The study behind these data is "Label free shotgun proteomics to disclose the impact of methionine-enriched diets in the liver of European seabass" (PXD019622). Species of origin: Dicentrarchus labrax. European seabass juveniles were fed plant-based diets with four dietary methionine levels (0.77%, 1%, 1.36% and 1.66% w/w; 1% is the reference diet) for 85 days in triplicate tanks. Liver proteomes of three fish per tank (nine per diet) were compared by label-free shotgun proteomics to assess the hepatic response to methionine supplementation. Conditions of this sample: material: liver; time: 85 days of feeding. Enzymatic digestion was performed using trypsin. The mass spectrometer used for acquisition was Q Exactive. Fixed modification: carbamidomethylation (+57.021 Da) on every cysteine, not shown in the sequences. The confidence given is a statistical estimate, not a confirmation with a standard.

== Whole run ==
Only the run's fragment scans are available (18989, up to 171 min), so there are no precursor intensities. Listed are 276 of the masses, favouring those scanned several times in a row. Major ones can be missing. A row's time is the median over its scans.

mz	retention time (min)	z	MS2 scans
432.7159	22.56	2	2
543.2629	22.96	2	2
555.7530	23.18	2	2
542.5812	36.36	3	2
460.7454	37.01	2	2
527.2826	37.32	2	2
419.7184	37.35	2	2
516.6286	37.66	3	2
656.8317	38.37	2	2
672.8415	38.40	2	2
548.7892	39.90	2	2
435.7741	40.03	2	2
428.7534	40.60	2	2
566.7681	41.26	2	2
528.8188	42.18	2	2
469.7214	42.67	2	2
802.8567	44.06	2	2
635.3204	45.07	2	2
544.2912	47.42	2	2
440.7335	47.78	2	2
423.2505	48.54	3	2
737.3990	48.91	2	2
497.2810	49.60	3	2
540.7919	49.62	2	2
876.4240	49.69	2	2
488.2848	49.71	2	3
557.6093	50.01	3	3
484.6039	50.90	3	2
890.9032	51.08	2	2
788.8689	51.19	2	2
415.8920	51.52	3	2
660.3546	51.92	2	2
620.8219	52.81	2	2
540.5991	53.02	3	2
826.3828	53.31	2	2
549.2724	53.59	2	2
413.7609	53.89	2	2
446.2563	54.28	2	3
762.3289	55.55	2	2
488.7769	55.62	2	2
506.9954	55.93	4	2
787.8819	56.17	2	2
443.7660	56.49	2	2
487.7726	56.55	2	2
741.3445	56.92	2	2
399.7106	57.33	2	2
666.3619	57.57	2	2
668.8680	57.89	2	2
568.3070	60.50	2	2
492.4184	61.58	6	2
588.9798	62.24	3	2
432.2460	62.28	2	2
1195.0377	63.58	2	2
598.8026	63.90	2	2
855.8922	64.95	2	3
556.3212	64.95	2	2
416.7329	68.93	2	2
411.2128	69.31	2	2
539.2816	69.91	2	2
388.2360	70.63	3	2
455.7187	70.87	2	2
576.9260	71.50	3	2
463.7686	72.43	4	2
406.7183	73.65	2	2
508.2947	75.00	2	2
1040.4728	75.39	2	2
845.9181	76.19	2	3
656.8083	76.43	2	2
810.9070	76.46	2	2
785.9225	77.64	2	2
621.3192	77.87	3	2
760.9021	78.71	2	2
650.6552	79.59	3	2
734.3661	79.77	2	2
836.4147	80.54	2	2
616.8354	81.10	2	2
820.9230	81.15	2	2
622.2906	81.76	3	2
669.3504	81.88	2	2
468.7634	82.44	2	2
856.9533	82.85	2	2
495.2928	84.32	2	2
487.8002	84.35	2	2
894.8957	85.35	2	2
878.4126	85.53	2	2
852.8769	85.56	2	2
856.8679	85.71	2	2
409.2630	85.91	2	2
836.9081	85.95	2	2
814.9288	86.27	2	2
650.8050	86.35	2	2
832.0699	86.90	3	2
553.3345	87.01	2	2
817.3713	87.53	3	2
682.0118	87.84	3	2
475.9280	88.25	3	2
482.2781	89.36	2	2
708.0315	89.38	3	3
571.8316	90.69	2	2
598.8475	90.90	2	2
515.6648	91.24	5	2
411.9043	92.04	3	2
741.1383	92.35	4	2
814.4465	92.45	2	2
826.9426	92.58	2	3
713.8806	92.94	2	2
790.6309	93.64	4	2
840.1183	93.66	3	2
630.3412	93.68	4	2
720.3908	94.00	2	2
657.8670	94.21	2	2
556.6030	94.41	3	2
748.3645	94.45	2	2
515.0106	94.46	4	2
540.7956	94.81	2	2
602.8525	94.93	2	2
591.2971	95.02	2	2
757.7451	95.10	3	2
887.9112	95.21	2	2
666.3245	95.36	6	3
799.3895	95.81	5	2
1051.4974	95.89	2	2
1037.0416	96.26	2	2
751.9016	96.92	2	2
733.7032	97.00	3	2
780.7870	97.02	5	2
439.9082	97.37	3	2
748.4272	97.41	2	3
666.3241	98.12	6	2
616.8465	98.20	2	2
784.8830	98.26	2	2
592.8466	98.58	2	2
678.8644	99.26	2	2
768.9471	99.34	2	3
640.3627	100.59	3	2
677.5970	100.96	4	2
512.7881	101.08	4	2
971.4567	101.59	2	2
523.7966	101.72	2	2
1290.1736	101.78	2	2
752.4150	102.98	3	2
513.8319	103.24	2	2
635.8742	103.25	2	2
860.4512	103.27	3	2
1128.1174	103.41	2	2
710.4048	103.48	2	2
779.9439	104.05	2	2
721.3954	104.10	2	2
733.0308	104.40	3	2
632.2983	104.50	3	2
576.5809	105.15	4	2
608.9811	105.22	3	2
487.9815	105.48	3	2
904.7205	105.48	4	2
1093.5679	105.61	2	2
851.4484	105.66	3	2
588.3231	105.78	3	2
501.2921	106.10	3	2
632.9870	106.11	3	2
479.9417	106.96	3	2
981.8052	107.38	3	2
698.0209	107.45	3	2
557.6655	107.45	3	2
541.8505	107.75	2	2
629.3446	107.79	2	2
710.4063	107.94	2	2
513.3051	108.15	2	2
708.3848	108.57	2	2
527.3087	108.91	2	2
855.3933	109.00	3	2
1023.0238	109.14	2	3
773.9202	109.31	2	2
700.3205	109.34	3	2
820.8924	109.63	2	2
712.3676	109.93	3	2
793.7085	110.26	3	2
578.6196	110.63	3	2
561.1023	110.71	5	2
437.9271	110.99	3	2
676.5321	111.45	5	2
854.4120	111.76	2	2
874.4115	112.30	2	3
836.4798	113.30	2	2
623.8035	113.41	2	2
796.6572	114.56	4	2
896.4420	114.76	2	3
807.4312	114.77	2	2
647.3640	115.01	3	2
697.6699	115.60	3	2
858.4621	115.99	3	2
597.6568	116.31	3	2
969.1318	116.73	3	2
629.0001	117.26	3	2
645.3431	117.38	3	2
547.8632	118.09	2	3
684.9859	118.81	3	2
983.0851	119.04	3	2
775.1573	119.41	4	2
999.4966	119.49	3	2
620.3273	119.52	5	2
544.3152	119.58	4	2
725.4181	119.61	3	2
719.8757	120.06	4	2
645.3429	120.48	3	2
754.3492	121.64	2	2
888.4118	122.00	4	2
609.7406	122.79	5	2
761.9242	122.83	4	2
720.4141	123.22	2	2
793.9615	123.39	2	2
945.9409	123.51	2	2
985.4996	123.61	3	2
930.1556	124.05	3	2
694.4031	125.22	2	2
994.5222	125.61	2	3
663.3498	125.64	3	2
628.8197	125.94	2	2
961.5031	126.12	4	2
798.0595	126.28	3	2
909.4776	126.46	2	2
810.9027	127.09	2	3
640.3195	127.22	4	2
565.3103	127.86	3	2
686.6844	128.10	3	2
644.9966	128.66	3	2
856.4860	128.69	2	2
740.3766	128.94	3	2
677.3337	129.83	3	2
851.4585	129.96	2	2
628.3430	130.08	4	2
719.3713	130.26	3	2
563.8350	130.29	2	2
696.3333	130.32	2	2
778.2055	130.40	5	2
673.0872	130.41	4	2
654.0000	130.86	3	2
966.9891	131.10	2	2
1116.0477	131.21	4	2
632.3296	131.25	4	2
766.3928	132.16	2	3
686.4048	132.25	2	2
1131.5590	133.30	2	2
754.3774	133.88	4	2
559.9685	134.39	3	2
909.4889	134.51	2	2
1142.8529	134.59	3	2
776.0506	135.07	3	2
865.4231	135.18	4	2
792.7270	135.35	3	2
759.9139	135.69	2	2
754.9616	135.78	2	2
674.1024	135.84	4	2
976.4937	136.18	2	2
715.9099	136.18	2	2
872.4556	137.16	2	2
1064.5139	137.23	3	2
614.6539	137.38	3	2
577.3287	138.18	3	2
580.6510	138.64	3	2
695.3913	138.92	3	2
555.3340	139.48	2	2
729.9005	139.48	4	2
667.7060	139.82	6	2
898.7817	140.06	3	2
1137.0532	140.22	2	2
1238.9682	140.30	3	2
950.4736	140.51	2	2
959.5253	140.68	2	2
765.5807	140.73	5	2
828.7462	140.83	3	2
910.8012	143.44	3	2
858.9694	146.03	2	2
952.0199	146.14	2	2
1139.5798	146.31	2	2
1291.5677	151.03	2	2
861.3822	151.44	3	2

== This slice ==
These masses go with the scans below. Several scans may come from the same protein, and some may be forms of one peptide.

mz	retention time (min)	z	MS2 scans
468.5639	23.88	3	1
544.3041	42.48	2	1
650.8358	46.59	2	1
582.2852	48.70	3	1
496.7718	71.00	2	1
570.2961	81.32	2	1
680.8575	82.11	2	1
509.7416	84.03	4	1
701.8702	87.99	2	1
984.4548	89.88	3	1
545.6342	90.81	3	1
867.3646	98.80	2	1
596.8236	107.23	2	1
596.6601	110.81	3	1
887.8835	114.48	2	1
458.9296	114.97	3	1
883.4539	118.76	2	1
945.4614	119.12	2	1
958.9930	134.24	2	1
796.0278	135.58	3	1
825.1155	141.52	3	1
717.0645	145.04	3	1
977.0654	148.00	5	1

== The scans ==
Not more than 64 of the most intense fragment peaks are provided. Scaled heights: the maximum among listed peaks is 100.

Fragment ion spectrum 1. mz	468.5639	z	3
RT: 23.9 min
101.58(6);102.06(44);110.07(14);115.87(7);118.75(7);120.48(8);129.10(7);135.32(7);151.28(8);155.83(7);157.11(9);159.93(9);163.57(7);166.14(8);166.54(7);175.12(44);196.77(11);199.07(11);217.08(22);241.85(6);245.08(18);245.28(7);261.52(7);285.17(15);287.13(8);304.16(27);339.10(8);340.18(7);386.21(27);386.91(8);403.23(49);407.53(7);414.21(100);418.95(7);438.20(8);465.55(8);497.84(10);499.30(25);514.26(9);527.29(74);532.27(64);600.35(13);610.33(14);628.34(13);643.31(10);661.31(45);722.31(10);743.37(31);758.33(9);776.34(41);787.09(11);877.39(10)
ID: RAGELTDEEVER
Assignment confidence: 99%
Protein: Small ribosomal subunit protein uS13 (rps18, A0A8P4GEZ0)
Labelled peaks: immonium E (102.06) | y1-H2O (157.11) | y1 (175.12) | internal TD-H2O (199.07) | internal TD (217.08) | internal DE (245.08) | b3 (285.17) | y2-NH3 (287.13) | y2 (304.16) | a4 (386.21) | y3 (403.23) | b4 (414.21) | a5 (499.30) | y4-H2O (514.26) | b5 (527.29) | y4 (532.27) | a6 (600.35) | b6-H2O (610.33) | b6 (628.34) | y5-H2O (643.31) | y5 (661.31) | b7 (743.37) | y6-H2O (758.33) | y6 (776.34) | y7 (877.39)

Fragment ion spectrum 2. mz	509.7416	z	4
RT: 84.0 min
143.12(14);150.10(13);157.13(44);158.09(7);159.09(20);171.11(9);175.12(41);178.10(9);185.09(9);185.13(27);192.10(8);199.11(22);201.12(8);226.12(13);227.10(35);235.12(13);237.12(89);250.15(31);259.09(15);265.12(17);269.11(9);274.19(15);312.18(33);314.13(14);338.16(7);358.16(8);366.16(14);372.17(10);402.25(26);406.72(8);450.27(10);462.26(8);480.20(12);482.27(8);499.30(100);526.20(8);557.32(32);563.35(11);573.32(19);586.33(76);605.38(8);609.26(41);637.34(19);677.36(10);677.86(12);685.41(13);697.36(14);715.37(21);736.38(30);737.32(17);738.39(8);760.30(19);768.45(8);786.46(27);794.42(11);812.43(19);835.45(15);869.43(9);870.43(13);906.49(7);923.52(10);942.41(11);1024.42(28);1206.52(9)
ID: TYFSHWSDLSPESPQVR
Assignment confidence: 99%
Protein: Globin domain-containing protein (LOC127357144, A0A8P4KR17)
Labelled peaks: y1-NH3 (158.09) | immonium W (159.09) | y1 (175.12) | internal SP (185.09) | internal PE-CO (199.11) | internal LS (201.12) | internal PQ (226.12) | internal PE (227.10) | a2 (237.12) | y4^2 (250.15) | b2 (265.12) | y2 (274.19) | internal SPE (314.13) | internal FSH (372.17) | y3 (402.25) | y7^2 (406.72) | y4-NH3 (482.27) | y4 (499.30) | internal HWSD (526.20) | y5 (586.33) | y6-H2O (697.36) | y6 (715.37) | y7-H2O (794.42) | y7 (812.43) | b8 (1024.42) | b10-H2O (1206.52)

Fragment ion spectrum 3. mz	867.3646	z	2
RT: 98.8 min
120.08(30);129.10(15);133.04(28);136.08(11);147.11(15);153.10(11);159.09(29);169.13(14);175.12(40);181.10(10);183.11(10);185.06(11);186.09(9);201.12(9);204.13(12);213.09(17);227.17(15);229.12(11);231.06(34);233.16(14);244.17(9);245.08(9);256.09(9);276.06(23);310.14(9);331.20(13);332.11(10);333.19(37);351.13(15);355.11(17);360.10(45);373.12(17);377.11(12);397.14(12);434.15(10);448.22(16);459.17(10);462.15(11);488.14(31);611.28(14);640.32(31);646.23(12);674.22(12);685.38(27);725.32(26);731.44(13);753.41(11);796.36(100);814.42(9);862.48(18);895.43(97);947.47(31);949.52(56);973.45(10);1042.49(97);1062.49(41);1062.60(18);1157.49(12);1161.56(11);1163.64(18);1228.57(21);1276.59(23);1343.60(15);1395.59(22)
ID: ETCDWFVANYDSAR
Assignment confidence: 99%
Protein: GDP-L-fucose synthase (LOC127349900, A0A8C4NMH9)
Labelled peaks: immonium F (120.08) | immonium C(cam) (133.04) | immonium Y (136.08) | immonium W (159.09) | y1 (175.12) | internal AN (186.09) | b2-H2O (213.09) | internal CD (276.06) | y3 (333.19) | b3-H2O (373.12) | internal TCD (377.11) | y4 (448.22) | internal CDW (462.15) | b4-H2O (488.14) | y5 (611.28) | b5-H2O (674.22) | y6 (725.32) | y7 (796.36) | y8 (895.43) | y9 (1042.49) | y10 (1228.57) | y11 (1343.60)

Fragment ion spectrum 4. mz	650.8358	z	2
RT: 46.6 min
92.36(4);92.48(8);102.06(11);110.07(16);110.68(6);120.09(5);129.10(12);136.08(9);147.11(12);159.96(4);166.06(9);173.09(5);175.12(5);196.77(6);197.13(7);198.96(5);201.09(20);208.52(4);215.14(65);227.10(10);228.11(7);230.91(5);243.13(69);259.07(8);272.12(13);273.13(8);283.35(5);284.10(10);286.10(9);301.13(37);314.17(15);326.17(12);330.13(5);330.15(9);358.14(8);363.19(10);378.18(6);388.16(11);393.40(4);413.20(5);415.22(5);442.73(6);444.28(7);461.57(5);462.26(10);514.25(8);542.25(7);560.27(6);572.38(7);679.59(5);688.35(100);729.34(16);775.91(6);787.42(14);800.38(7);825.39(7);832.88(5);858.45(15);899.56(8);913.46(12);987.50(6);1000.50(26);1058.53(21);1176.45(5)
ID: no reliable match
Some peaks fit a peptide that may have been co-isolated: YHSLAPMYYR [z=2] - y1 (175.12) | b2 (301.13) | b3 (388.16) | y5 (729.34) | b7 (800.38) | y7 (913.46) | y8 (1000.50)

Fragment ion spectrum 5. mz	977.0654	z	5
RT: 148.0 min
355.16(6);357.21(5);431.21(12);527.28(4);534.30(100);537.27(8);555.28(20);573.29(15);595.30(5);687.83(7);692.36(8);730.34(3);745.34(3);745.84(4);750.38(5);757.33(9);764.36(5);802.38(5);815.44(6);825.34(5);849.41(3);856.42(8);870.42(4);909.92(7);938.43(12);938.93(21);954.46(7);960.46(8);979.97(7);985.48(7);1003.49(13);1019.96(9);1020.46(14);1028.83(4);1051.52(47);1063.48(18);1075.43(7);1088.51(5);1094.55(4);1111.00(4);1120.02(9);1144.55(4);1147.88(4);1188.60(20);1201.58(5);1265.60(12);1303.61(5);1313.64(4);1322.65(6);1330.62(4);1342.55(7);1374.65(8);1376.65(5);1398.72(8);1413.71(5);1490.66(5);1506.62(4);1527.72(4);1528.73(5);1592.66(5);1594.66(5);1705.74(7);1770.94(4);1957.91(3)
ID: unidentified

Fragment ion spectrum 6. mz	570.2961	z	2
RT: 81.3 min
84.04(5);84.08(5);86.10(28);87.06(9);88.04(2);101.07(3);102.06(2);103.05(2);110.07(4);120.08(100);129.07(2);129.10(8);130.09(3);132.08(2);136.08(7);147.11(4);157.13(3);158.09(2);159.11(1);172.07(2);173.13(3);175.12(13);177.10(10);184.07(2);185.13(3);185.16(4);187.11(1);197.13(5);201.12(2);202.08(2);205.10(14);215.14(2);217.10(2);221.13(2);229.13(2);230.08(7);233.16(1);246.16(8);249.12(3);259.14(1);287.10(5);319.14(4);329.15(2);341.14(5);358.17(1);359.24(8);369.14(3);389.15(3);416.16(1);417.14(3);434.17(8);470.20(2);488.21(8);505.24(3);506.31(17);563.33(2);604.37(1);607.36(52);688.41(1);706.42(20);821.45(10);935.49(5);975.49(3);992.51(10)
ID: FGNDVTFLAR
Assignment confidence: 99%
Protein: Nuclear protein localization protein 4 homolog (nploc4, A0A8P4G364)
Labelled peaks: immonium L/I (86.10) | immonium N (87.06) | immonium D (88.04) | immonium F (120.08) | internal LA-CO (157.13) | y1-NH3 (158.09) | internal GN (172.07) | internal VT-CO (173.13) | y1 (175.12) | a2 (177.10) | internal LA (185.13) | internal VT (201.12) | internal ND-CO (202.08) | b2 (205.10) | internal TF-CO (221.13) | y2-NH3 (229.13) | internal ND (230.08) | y2 (246.16) | internal TF (249.12) | internal GND (287.10) | b3 (319.14) | internal NDV (329.15) | y3 (359.24) | b4-H2O (416.16) | b4-NH3 (417.14) | b4 (434.17) | y4 (506.31) | y5 (607.36) | y6-H2O (688.41) | y6 (706.42) | y7 (821.45) | y8 (935.49) | y9-NH3 (975.49) | y9 (992.51)

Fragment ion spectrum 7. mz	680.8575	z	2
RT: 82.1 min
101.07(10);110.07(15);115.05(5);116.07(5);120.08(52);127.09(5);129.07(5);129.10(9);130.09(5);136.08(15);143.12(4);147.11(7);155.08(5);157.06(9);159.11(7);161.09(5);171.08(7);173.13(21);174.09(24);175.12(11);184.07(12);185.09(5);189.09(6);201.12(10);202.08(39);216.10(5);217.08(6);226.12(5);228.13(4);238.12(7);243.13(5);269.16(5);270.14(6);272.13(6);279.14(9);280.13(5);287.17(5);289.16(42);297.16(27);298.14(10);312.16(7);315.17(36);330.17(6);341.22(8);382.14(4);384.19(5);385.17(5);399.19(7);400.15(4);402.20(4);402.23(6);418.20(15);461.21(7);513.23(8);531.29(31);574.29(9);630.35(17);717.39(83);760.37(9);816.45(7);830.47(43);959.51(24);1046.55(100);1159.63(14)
ID: NSISEISVLEGGR
Assignment confidence: 99%
Protein: Actin-related protein 2/3 complex subunit (A0A8C4H733)
Labelled peaks: internal GG (115.05) | internal SI-CO (173.13) | a2 (174.09) | y1 (175.12) | b2-H2O (184.07) | internal SE-CO (189.09) | internal SI (201.12) | b2 (202.08) | internal SE (217.08) | internal EI (243.13) | y3-NH3 (272.13) | a3 (287.17) | y3 (289.16) | b3-H2O (297.16) | b3-NH3 (298.14) | internal ISE-H2O (312.16) | b3 (315.17) | internal ISE (330.17) | b4-H2O (384.19) | b4-NH3 (385.17) | b4 (402.20) | y4 (418.20) | b5-H2O (513.23) | y5 (531.29) | y6 (630.35) | y7 (717.39) | y8 (830.47) | y9 (959.51) | y10 (1046.55) | y11 (1159.63)

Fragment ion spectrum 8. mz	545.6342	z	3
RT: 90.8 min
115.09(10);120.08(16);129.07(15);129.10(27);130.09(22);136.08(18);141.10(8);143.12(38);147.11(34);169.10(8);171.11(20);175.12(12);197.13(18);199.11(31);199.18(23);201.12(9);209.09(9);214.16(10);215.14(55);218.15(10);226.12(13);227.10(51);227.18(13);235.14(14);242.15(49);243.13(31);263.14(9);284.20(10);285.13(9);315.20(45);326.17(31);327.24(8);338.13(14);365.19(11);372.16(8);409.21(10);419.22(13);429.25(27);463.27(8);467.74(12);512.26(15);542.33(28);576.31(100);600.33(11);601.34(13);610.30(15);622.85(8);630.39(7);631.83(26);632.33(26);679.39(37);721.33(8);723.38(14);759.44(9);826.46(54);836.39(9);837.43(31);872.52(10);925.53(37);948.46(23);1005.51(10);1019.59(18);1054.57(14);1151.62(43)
ID: AGILEPEVFHLNPAK
Assignment confidence: 99%
Protein: Carnitine O-palmitoyltransferase 2, mitochondrial (cpt2, A0A8C4GJM7)
Labelled peaks: immonium F (120.08) | b2 (129.07) | y1-H2O (129.10) | y1-NH3 (130.09) | internal PA-CO (141.10) | internal GI-CO (143.12) | y1 (147.11) | internal PA (169.10) | internal GI (171.11) | internal EP-CO (199.11) | internal IL-CO (199.18) | y2-NH3 (201.12) | internal EP-H2O (209.09) | a3 (214.16) | internal LE-CO (215.14) | y2 (218.15) | internal EP (227.10) | internal IL (227.18) | b3 (242.15) | internal LE (243.13) | internal GIL (284.20) | internal FH (285.13) | y3 (315.20) | internal PEV (326.17) | internal HLN (365.19) | y4 (429.25) | y8^2 (463.27) | internal FHLN (512.26) | y5 (542.33) | y10^2 (576.31) | internal PEVFH (610.30) | y11-H2O^2 (631.83) | y11-H2O^2 M+1 (632.33) | y6 (679.39) | internal PEVFHL (723.38) | y7 (826.46) | y8 (925.53) | y9 (1054.57) | y10 (1151.62)

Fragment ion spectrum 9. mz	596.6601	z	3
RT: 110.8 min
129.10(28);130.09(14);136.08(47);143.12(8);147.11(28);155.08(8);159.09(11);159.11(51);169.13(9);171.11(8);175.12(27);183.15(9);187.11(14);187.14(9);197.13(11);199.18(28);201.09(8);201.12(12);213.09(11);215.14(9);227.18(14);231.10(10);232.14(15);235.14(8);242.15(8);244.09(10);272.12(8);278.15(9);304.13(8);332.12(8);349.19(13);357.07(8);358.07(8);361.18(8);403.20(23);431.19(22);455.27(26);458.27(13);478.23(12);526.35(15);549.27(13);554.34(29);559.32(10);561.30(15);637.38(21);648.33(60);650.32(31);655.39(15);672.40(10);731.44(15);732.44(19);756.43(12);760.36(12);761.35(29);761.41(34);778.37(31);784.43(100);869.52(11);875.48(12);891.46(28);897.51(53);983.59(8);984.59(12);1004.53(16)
ID: RVAGAVTELIQTAEAMK
Assignment confidence: 99%
Protein: Talin 2a (tln2a, A0A8C4IQ23)
Labelled peaks: y1-H2O (129.10) | y1-NH3 (130.09) | internal VA-CO (143.12) | y1 (147.11) | internal VA (171.11) | internal LI-CO (199.18) | internal AE (201.09) | internal VT (201.12) | internal TE-H2O (213.09) | internal LI (227.18) | internal TE (231.10) | internal IQ (242.15) | internal AEA (272.12) | y2 (278.15) | y3 (349.19) | b5 (455.27) | y4 (478.23) | a6 (526.35) | y5 (549.27) | b6 (554.34) | b7-H2O (637.38) | y6 (650.32) | b7 (655.39) | a8 (756.43) | y7-H2O (760.36) | y7-NH3 (761.35) | y7 (778.37) | b8 (784.43) | a9 (869.52) | y8 (891.46) | b9 (897.51)

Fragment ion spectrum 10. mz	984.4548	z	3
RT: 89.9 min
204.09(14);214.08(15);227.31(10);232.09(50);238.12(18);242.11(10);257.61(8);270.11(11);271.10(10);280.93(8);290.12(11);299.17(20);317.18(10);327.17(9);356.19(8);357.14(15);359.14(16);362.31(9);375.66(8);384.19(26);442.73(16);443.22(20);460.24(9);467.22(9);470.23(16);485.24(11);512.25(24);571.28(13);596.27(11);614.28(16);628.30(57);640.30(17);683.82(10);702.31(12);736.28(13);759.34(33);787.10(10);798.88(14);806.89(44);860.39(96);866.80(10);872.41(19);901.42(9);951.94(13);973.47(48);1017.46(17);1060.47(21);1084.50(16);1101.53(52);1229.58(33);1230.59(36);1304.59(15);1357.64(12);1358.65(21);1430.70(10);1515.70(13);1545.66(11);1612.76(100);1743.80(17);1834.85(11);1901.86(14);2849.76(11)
ID: SGSIGTESLSMGTMPSAQQQITMGQMHR
Assignment confidence: 99%
Protein: Talin 2a (tln2a, A0A8C4IQ23)
Labelled peaks: b3-H2O (214.08) | b3 (232.09) | internal MGT (290.12) | b4-H2O (327.17) | b5-H2O (384.19) | y3 (443.22) | b6-H2O (485.24) | internal PSAQQ (512.25) | y4 (571.28) | b7-H2O (614.28) | y5 (628.30) | internal PSAQQQ (640.30) | y6 (759.34) | y14^2 (806.89) | y7 (860.39) | y15^2 (872.41) | b10-H2O (901.42) | y8 (973.47) | y19^2 (1060.47) | y9-NH3 (1084.50) | y9 (1101.53) | y10 (1229.58) | y10 M+1 (1230.59) | y11 (1357.64) | y13 (1515.70) | y14 (1612.76) | y15 (1743.80) | y17 (1901.86)

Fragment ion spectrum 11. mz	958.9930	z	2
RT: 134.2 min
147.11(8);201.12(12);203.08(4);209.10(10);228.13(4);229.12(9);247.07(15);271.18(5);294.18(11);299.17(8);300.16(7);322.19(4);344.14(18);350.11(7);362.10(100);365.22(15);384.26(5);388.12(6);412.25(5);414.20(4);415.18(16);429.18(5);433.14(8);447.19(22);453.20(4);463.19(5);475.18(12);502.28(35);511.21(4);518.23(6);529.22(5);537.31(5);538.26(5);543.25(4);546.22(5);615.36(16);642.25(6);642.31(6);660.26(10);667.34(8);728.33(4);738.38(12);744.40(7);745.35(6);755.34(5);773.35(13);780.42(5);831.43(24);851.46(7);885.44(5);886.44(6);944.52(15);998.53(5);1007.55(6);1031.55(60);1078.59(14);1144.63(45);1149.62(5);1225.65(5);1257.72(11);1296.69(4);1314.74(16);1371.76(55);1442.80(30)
ID: MDDLAGGLISLSELHAFK
Assignment confidence: 99%
Protein: Globin domain-containing protein (LOC127357144, A0A8P4KR17)
Labelled peaks: y1 (147.11) | internal IS (201.12) | internal HA (209.10) | internal GGL (228.13) | internal DL (229.12) | b2 (247.07) | y2 (294.18) | internal LAGG (299.17) | internal DLA (300.16) | internal LHA (322.19) | internal DDL (344.14) | b3 (362.10) | y3 (365.22) | internal DDLA (415.18) | a4 (447.19) | b4 (475.18) | y4 (502.28) | a5 (518.23) | b5 (546.22) | y5 (615.36) | b7-H2O (642.25) | b7 (660.26) | y6 (744.40) | a8 (745.35) | b8-H2O (755.34) | b8 (773.35) | y7 (831.43) | b9 (886.44) | y8 (944.52) | y9 (1031.55) | y10 (1144.63) | y11 (1257.72) | y12 (1314.74) | y13 (1371.76) | y14 (1442.80)

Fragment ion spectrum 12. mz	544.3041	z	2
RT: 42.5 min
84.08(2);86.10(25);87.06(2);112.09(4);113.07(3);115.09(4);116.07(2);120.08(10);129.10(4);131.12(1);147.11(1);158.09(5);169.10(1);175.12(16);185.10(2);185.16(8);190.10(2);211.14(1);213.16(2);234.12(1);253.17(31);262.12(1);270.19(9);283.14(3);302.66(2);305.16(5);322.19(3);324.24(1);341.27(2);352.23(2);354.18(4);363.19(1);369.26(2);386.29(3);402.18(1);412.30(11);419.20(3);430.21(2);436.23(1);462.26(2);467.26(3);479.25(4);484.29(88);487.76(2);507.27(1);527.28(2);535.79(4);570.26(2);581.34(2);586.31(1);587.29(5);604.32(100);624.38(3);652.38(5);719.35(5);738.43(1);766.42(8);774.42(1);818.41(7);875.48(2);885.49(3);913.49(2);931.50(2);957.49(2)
ID: LRVDPANFR
Assignment confidence: 99%
Protein: Globin domain-containing protein (LOC127357144, A0A8P4KR17)
Labelled peaks: immonium L/I (86.10) | immonium N (87.06) | immonium R-NH3 (112.09) | immonium F (120.08) | y1-NH3 (158.09) | internal PA (169.10) | y1 (175.12) | internal NF-CO (234.12) | b2-NH3 (253.17) | internal NF (262.12) | b2 (270.19) | internal PAN (283.14) | y5^2 (302.66) | y2-NH3 (305.16) | y2 (322.19) | a3 (341.27) | b3-NH3 (352.23) | b3 (369.26) | y3-NH3 (419.20) | internal PANF (430.21) | y3 (436.23) | b4-NH3 (467.26) | y8-NH3^2 (479.25) | b4 (484.29) | y8^2 (487.76) | y4 (507.27) | p-NH3^2 (535.79) | b5 (581.34) | y5-NH3 (587.29) | y5 (604.32) | a6 (624.38) | b6 (652.38) | y6 (719.35) | a7 (738.43) | b7 (766.42) | y7 (818.41) | a8 (885.49) | b8 (913.49) | y8-NH3 (957.49)

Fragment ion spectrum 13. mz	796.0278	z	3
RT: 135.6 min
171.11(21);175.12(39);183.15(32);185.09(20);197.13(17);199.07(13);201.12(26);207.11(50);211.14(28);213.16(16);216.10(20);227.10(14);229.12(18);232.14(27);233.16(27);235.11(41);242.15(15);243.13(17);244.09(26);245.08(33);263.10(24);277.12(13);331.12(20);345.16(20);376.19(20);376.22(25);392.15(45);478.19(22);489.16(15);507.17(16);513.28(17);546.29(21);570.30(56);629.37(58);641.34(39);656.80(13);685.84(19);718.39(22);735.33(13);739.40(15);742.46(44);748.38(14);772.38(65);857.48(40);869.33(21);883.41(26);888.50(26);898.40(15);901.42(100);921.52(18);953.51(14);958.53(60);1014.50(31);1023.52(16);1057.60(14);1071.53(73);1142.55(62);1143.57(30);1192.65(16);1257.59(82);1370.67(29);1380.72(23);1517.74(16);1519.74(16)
ID: FSQDFDEFLDAGIEMAGHTQK
Assignment confidence: 99%
Protein: Talin 2a (tln2a, A0A8C4IQ23)
Labelled peaks: internal GI (171.11) | internal LD-CO (201.12) | a2 (207.11) | internal SQ (216.10) | internal LD (229.12) | b2 (235.11) | internal AGI (242.15) | internal IE (243.13) | internal DE (245.08) | internal DF (263.10) | internal EF (277.12) | internal SQD (331.12) | b3-H2O (345.16) | internal FLD (376.19) | y3 (376.22) | internal FDE (392.15) | b4 (478.19) | internal DFDE (507.17) | y4 (513.28) | y5 (570.30) | y6 (641.34) | y13^2 (685.84) | y7 (772.38) | b7 (869.33) | y8-H2O (883.41) | y8 (901.42) | y9 (1014.50) | y10 (1071.53) | y11 (1142.55) | y12 (1257.59) | y13 (1370.67) | y14 (1517.74)
Probably mixed in: EGGFSPHVSPYTAVTDLGNLLGR [z=3] - y1 (175.12) | y2 (232.14) | b3 (244.09) | y6 (629.37) | y7 (742.46) | y8 (857.48) | b9 (898.40) | y9 (958.53) | y10 (1057.60)

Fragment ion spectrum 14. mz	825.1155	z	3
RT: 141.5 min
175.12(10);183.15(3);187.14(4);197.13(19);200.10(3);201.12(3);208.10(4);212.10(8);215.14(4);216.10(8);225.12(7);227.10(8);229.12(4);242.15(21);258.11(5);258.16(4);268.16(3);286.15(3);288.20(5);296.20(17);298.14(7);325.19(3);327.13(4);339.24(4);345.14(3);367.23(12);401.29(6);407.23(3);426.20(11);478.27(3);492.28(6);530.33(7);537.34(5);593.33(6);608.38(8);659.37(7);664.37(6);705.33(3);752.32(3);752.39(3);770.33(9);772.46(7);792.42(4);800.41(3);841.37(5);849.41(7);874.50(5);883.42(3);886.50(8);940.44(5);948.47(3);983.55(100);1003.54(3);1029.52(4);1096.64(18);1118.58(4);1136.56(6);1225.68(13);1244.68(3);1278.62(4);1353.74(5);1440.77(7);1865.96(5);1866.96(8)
ID: LQPVVAPEAQSQEIPNLEELLR
Assignment confidence: 99%
Protein: Protein phosphatase 1, regulatory subunit 13 like (ppp1r13l, A0A8C4DY29)
Labelled peaks: y1 (175.12) | internal PV (197.13) | internal AQ (200.10) | internal PN (212.10) | internal QS (216.10) | b2-NH3 (225.12) | internal PE (227.10) | b2 (242.15) | internal QE (258.11) | internal VAP (268.16) | y2 (288.20) | internal PVV (296.20) | internal APE (298.14) | internal QPV (325.19) | internal SQE-H2O (327.13) | internal SQE (345.14) | internal PVVA (367.23) | y3 (401.29) | internal PEAQ (426.20) | y8^2 (492.28) | y4 (530.33) | b5 (537.34) | internal PVVAPE (593.33) | b6 (608.38) | y5 (659.37) | y6 (772.46) | y7 (886.50) | y8 (983.55) | y9 (1096.64) | y10 (1225.68) | y11 (1353.74) | y12 (1440.77) | y16 (1865.96) | y16 M+1 (1866.96)

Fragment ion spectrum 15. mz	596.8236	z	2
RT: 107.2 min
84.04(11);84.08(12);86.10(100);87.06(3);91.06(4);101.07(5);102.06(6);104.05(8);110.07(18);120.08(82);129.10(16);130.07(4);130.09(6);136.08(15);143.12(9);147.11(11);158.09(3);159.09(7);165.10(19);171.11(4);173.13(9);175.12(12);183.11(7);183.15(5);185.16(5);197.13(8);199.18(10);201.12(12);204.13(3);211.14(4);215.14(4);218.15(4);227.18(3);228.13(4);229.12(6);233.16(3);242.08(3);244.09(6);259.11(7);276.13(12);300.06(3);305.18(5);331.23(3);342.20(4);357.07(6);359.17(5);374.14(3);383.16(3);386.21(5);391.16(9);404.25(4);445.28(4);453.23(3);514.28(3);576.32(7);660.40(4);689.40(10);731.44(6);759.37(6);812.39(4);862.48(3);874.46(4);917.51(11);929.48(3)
ID: FQDILMNLAK
Assignment confidence: 99%
Protein: Talin 2a (tln2a, A0A8C4IQ23)
Labelled peaks: immonium Q-NH3 (84.04) | immonium K-NH3 (84.08) | immonium L/I (86.10) | immonium N (87.06) | immonium Q (101.07) | immonium M (104.05) | immonium F (120.08) | y1-H2O (129.10) | y1-NH3 (130.09) | y1 (147.11) | internal IL-CO (199.18) | y2-NH3 (201.12) | y2 (218.15) | internal IL (227.18) | internal NL (228.13) | internal DI (229.12) | internal QD (244.09) | b2-NH3 (259.11) | b2 (276.13) | y3 (331.23) | internal DIL (342.20) | internal LMN (359.17) | b3-NH3 (374.14) | b3 (391.16) | y4 (445.28) | y9-H2O^2 (514.28) | y5 (576.32) | y6 (689.40) | y8 (917.51)

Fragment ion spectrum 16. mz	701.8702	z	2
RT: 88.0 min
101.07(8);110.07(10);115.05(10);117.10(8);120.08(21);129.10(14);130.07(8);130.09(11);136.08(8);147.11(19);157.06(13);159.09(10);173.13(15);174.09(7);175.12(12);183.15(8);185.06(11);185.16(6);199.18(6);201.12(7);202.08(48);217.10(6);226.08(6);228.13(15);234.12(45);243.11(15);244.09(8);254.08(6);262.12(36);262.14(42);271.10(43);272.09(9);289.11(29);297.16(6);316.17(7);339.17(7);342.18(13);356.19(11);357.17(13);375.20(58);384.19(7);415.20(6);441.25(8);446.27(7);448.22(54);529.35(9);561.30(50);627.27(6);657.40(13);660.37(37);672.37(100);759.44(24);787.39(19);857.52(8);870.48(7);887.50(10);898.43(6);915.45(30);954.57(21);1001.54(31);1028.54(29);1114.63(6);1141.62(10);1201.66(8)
ID: SNSLNQVVLWDK
Assignment confidence: 99%
Protein: Signal peptidase complex subunit 3 (spcs3, A0A8C4EYU1)
Labelled peaks: immonium Q (101.07) | y1-H2O (129.10) | y1-NH3 (130.09) | y1 (147.11) | immonium W (159.09) | internal SL-CO (173.13) | a2 (174.09) | b2-NH3 (185.06) | internal SL (201.12) | b2 (202.08) | internal NQ (243.11) | y2 (262.14) | b3-H2O (271.10) | b3-NH3 (272.09) | b3 (289.11) | internal NQV (342.18) | b4-H2O (384.19) | internal LWD (415.20) | internal NQVV (441.25) | y3 (448.22) | y4 (561.30) | b6-NH3 (627.27) | y5 (660.37) | y6 (759.44) | y7-NH3 (870.48) | y7 (887.50) | y8 (1001.54) | y9 (1114.63) | y10 (1201.66)
Probably mixed in: VQQAELHTGALPSIQAVALR [z=3] - y1 (175.12) | b2 (228.13) | b3 (356.19) | y5 (529.35) | y6 (657.40) | y8 (857.52) | y9 (954.57)

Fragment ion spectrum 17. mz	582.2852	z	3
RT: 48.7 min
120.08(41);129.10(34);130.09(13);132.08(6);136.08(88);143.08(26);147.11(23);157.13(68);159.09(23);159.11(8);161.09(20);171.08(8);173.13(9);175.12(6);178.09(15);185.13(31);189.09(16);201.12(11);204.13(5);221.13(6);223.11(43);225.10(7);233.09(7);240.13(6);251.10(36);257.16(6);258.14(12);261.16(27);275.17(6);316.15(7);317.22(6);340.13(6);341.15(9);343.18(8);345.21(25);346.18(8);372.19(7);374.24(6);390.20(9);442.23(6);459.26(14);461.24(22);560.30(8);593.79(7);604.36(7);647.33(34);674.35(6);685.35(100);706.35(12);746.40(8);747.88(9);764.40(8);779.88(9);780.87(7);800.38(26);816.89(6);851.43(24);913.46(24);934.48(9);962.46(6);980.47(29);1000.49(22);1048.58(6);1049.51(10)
ID: LAWTSHDSTVSVAEGGK
Assignment confidence: 90%
Protein: Actin-related protein 2/3 complex subunit (A0A8C4H733)
Labelled peaks: y1-H2O (129.10) | y1-NH3 (130.09) | y1 (147.11) | a2 (157.13) | immonium W (159.09) | b2 (185.13) | y2 (204.13) | internal SVA-H2O (240.13) | internal SVA (258.14) | y3 (261.16) | internal SHD (340.13) | y4-H2O (372.19) | y4 (390.20) | y5 (461.24) | y6 (560.30) | y12^2 (593.79) | y7 (647.33) | y8 (746.40) | y15^2 (780.87) | y10 (934.48) | y11 (1049.51)

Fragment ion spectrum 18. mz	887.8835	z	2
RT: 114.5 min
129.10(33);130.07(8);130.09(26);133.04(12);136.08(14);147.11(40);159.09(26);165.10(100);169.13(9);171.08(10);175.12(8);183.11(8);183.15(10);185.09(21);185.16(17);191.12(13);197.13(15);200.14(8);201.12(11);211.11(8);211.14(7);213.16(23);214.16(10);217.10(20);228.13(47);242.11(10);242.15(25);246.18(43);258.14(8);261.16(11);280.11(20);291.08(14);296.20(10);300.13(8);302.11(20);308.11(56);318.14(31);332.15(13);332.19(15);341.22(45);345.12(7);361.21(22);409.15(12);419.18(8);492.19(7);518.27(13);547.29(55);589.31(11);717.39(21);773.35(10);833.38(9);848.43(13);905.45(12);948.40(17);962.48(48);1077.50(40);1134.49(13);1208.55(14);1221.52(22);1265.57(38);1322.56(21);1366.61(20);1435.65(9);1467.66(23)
ID: FCTTGMDGGMGIWDVK
Assignment confidence: 99%
Protein: Actin-related protein 2/3 complex subunit (A0A8C4H733)
Labelled peaks: y1-H2O (129.10) | y1-NH3 (130.09) | immonium C(cam) (133.04) | y1 (147.11) | immonium W (159.09) | y2 (246.18) | a2 (280.11) | internal WD (302.11) | b2 (308.11) | y3 (361.21) | b3 (409.15) | b4-H2O (492.19) | y4 (547.29) | y6 (717.39) | y7 (848.43) | y8 (905.45) | y9 (962.48) | y10 (1077.50) | y11 (1208.55) | y12 (1265.57) | y13 (1366.61) | y14 (1467.66)
Probably mixed in: VLQLTSWDEDAWANK [z=2] - b2 (213.16) | y2 (261.16) | y3 (332.19) | b3 (341.22) | y4 (518.27) | y5 (589.31) | y7 (833.38) | y8 (948.40) | y9 (1134.49) | y10 (1221.52) | y11 (1322.56) | y12 (1435.65)

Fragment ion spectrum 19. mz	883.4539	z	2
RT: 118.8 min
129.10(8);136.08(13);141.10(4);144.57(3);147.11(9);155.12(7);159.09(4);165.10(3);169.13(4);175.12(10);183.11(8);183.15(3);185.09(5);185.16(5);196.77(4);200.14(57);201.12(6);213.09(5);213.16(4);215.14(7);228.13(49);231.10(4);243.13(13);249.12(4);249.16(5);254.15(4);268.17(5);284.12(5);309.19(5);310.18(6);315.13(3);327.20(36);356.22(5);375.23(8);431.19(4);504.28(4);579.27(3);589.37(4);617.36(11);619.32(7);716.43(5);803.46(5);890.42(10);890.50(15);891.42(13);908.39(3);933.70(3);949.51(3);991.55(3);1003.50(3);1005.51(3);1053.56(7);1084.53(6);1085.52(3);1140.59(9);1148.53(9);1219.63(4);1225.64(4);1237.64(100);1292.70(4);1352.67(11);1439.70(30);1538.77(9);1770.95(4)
ID: NLVSDPSYSSVLESLR
Assignment confidence: 99%
Protein: Sulfatase N-terminal domain-containing protein (A0A8P4GDT6)
Labelled peaks: immonium Y (136.08) | y1 (175.12) | internal SL-H2O (183.11) | internal PS (185.09) | internal LV-CO (185.16) | a2 (200.14) | internal SL (201.12) | internal DP (213.09) | internal LV (213.16) | internal LE-CO (215.14) | b2 (228.13) | internal LE (243.13) | b3-H2O (309.19) | b3-NH3 (310.18) | b3 (327.20) | y3 (375.23) | y4 (504.28) | y5 (617.36) | y11^2 (619.32) | y6 (716.43) | y7 (803.46) | y8 (890.50) | y9 (1053.56) | y10 (1140.59) | y11-H2O (1219.63) | y11 (1237.64) | y12 (1352.67) | y13 (1439.70) | y14 (1538.77)

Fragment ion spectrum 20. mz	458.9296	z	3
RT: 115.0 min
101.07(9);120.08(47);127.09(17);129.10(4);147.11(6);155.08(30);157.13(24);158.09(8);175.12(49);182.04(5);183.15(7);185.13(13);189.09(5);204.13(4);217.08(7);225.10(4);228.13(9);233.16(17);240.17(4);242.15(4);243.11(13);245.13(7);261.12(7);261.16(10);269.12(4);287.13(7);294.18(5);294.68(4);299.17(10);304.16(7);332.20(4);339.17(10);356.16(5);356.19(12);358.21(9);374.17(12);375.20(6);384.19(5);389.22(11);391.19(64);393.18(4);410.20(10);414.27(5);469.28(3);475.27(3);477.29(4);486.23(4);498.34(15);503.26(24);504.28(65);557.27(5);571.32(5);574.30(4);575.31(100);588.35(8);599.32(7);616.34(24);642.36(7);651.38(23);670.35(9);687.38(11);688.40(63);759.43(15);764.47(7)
ID: FLQNLALALSER
Assignment confidence: 99%
Protein: Globin domain-containing protein (LOC127357144, A0A8P4KR17)
Labelled peaks: immonium Q (101.07) | immonium F (120.08) | internal LA-CO (157.13) | y1-NH3 (158.09) | y1 (175.12) | internal LA (185.13) | internal SE-CO (189.09) | internal SE (217.08) | internal NL (228.13) | a2 (233.16) | internal LQ (242.15) | internal QN (243.11) | b2 (261.16) | y2-NH3 (287.13) | internal NLA (299.17) | y2 (304.16) | internal LQN (356.19) | y3-NH3 (374.17) | b3 (389.22) | y3 (391.19) | internal LQNL (469.28) | a4 (475.27) | b4-NH3 (486.23) | b4 (503.26) | y4 (504.28) | y5 (575.31) | a5 (588.35) | b5-NH3 (599.32) | b5 (616.34) | b6-NH3 (670.35) | b6 (687.38) | y6 (688.40) | y7 (759.43)

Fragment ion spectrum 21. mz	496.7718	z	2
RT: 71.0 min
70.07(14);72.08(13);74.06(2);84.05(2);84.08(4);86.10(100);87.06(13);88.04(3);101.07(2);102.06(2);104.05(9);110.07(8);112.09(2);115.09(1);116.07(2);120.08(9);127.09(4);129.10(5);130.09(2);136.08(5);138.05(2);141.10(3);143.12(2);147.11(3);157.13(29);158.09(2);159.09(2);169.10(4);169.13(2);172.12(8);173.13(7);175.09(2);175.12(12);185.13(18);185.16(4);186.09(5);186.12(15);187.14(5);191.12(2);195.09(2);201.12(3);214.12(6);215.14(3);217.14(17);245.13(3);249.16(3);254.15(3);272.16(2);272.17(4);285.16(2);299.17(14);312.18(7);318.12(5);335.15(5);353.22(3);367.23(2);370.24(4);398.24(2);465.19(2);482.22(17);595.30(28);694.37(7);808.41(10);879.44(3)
ID: LANVLFCR
Assignment confidence: 99%
Protein: Retinol dehydrogenase 11 (LOC127351669, A0A8C4I411)
Labelled peaks: immonium V (72.08) | immonium L/I (86.10) | immonium N (87.06) | immonium R-NH3 (112.09) | immonium F (120.08) | a2 (157.13) | y1-NH3 (158.09) | y1 (175.12) | b2 (185.13) | internal AN (186.09) | internal NV-CO (186.12) | internal NV (214.12) | internal ANV (285.16) | b3 (299.17) | y2-NH3 (318.12) | y2 (335.15) | a4 (370.24) | b4 (398.24) | y3-NH3 (465.19) | y3 (482.22) | y4 (595.30) | y5 (694.37) | y6 (808.41) | y7 (879.44)

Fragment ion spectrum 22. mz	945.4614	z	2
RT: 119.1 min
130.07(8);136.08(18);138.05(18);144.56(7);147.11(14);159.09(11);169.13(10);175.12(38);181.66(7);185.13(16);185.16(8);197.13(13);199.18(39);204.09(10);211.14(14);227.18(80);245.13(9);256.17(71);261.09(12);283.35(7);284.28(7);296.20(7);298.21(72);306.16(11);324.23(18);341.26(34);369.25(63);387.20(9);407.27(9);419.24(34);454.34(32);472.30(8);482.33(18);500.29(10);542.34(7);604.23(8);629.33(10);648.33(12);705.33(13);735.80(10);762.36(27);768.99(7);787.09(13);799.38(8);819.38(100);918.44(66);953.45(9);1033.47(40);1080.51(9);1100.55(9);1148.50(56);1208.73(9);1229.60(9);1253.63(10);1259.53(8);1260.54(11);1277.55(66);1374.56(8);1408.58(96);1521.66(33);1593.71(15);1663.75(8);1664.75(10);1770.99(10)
ID: LLAALMEDDVGGGNDLMR
Assignment confidence: 99%
Protein: Talin 2a (tln2a, A0A8C4IQ23)
Labelled peaks: y1 (175.12) | internal LA (185.13) | a2 (199.18) | b2 (227.18) | internal LM (245.13) | internal LAA (256.17) | internal ME (261.09) | b3 (298.21) | y2 (306.16) | a4 (341.26) | b4 (369.25) | internal AALM (387.20) | y3 (419.24) | a5 (454.34) | b5 (482.33) | y6 (705.33) | y7 (762.36) | y8 (819.38) | y9 (918.44) | y10 (1033.47) | y11 (1148.50) | y12-H2O (1259.53) | y12-H2O M+1 (1260.54) | y12 (1277.55) | y13 (1408.58) | y14 (1521.66) | y16 (1663.75) | y16 M+1 (1664.75)

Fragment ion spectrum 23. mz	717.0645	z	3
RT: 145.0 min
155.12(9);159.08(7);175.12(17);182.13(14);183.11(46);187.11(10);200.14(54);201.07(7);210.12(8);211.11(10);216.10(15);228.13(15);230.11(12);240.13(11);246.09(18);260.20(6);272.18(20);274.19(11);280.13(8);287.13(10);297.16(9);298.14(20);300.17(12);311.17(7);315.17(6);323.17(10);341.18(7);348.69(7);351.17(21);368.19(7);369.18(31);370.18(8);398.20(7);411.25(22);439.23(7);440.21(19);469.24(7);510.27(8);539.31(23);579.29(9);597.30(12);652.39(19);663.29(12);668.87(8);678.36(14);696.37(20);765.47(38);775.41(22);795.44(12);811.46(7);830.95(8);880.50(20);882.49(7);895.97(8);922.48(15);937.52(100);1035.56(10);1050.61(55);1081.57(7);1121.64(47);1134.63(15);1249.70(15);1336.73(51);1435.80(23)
ID: QVSAAASVVSQALGDLLQHVR
Assignment confidence: 99%
Protein: Talin 2a (tln2a, A0A8C4IQ23)
Labelled peaks: internal SA (159.08) | y1 (175.12) | internal VS (187.11) | a2 (200.14) | b2-H2O (210.12) | b2-NH3 (211.11) | internal SQ (216.10) | b2 (228.13) | internal SAA (230.11) | y2 (274.19) | internal SQA (287.13) | b3-H2O (297.16) | b3-NH3 (298.14) | b3 (315.17) | b4-H2O (368.19) | b4-NH3 (369.18) | y3 (411.25) | b5-H2O (439.23) | b5-NH3 (440.21) | b6-H2O (510.27) | y4 (539.31) | b7-H2O (597.30) | y5 (652.39) | y12^2 (668.87) | b8-H2O (696.37) | y6 (765.47) | b9-H2O (795.44) | y15^2 (811.46) | y7 (880.50) | y17^2 (882.49) | y8 (937.52) | y9 (1050.61) | b12-H2O (1081.57) | y10 (1121.64) | y11 (1249.70) | y12 (1336.73) | y13 (1435.80)

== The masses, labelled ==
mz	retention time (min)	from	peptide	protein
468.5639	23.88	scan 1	RAGELTDEEVER	rps18
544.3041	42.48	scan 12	LRVDPANFR	Globin domain-containing protein (A0A8P4KR17)
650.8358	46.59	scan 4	unlabelled	-
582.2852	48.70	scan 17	LAWTSHDSTVSVAEGGK	Actin-related protein 2/3 complex subunit (A0A8C4H733)
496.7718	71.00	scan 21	LANVLFCR	Retinol dehydrogenase 11 (A0A8C4I411)
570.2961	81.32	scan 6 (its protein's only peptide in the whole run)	FGNDVTFLAR	nploc4 (rests on one peptide)
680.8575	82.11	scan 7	NSISEISVLEGGR	Actin-related protein 2/3 complex subunit (A0A8C4H733)
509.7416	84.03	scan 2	TYFSHWSDLSPESPQVR	Globin domain-containing protein (A0A8P4KR17)
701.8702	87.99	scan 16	SNSLNQVVLWDK	spcs3
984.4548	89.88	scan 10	SGSIGTESLSMGTMPSAQQQITMGQMHR	tln2a
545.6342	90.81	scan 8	AGILEPEVFHLNPAK	cpt2
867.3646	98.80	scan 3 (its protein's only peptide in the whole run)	ETCDWFVANYDSAR	GDP-L-fucose synthase (A0A8C4NMH9) (rests on one peptide)
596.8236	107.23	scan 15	FQDILMNLAK	tln2a
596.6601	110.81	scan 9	RVAGAVTELIQTAEAMK	tln2a
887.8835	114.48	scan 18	FCTTGMDGGMGIWDVK	Actin-related protein 2/3 complex subunit (A0A8C4H733)
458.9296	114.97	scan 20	FLQNLALALSER	Globin domain-containing protein (A0A8P4KR17)
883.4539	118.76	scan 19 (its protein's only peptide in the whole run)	NLVSDPSYSSVLESLR	Sulfatase N-terminal domain-containing protein (A0A8P4GDT6) (rests on one peptide)
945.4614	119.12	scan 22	LLAALMEDDVGGGNDLMR	tln2a
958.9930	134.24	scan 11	MDDLAGGLISLSELHAFK	Globin domain-containing protein (A0A8P4KR17)
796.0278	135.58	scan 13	FSQDFDEFLDAGIEMAGHTQK	tln2a
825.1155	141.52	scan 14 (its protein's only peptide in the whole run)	LQPVVAPEAQSQEIPNLEELLR	ppp1r13l (rests on one peptide)
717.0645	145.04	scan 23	QVSAAASVVSQALGDLLQHVR	tln2a
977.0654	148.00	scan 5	unlabelled	-

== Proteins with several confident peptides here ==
- Scans 2, 11, 12 and 20: 4 peptides of Globin domain-containing protein (LOC127357144, A0A8P4KR17). These scans cover residues 56-72, 89-115 and 144-155 of its 157 residues.
- Scans 7, 17 and 18: 3 peptides of Actin-related protein 2/3 complex subunit (A0A8C4H733). These scans cover residues 227-243, 320-332 and 338-353 of its 365 residues.
- Scans 9, 10, 13, 15, 22 and 23: 6 peptides of Talin 2a (tln2a, A0A8C4IQ23). These scans cover residues 478-505, 616-633, 687-696, 789-809, 1296-1316 and 2296-2312 of its 2562 residues.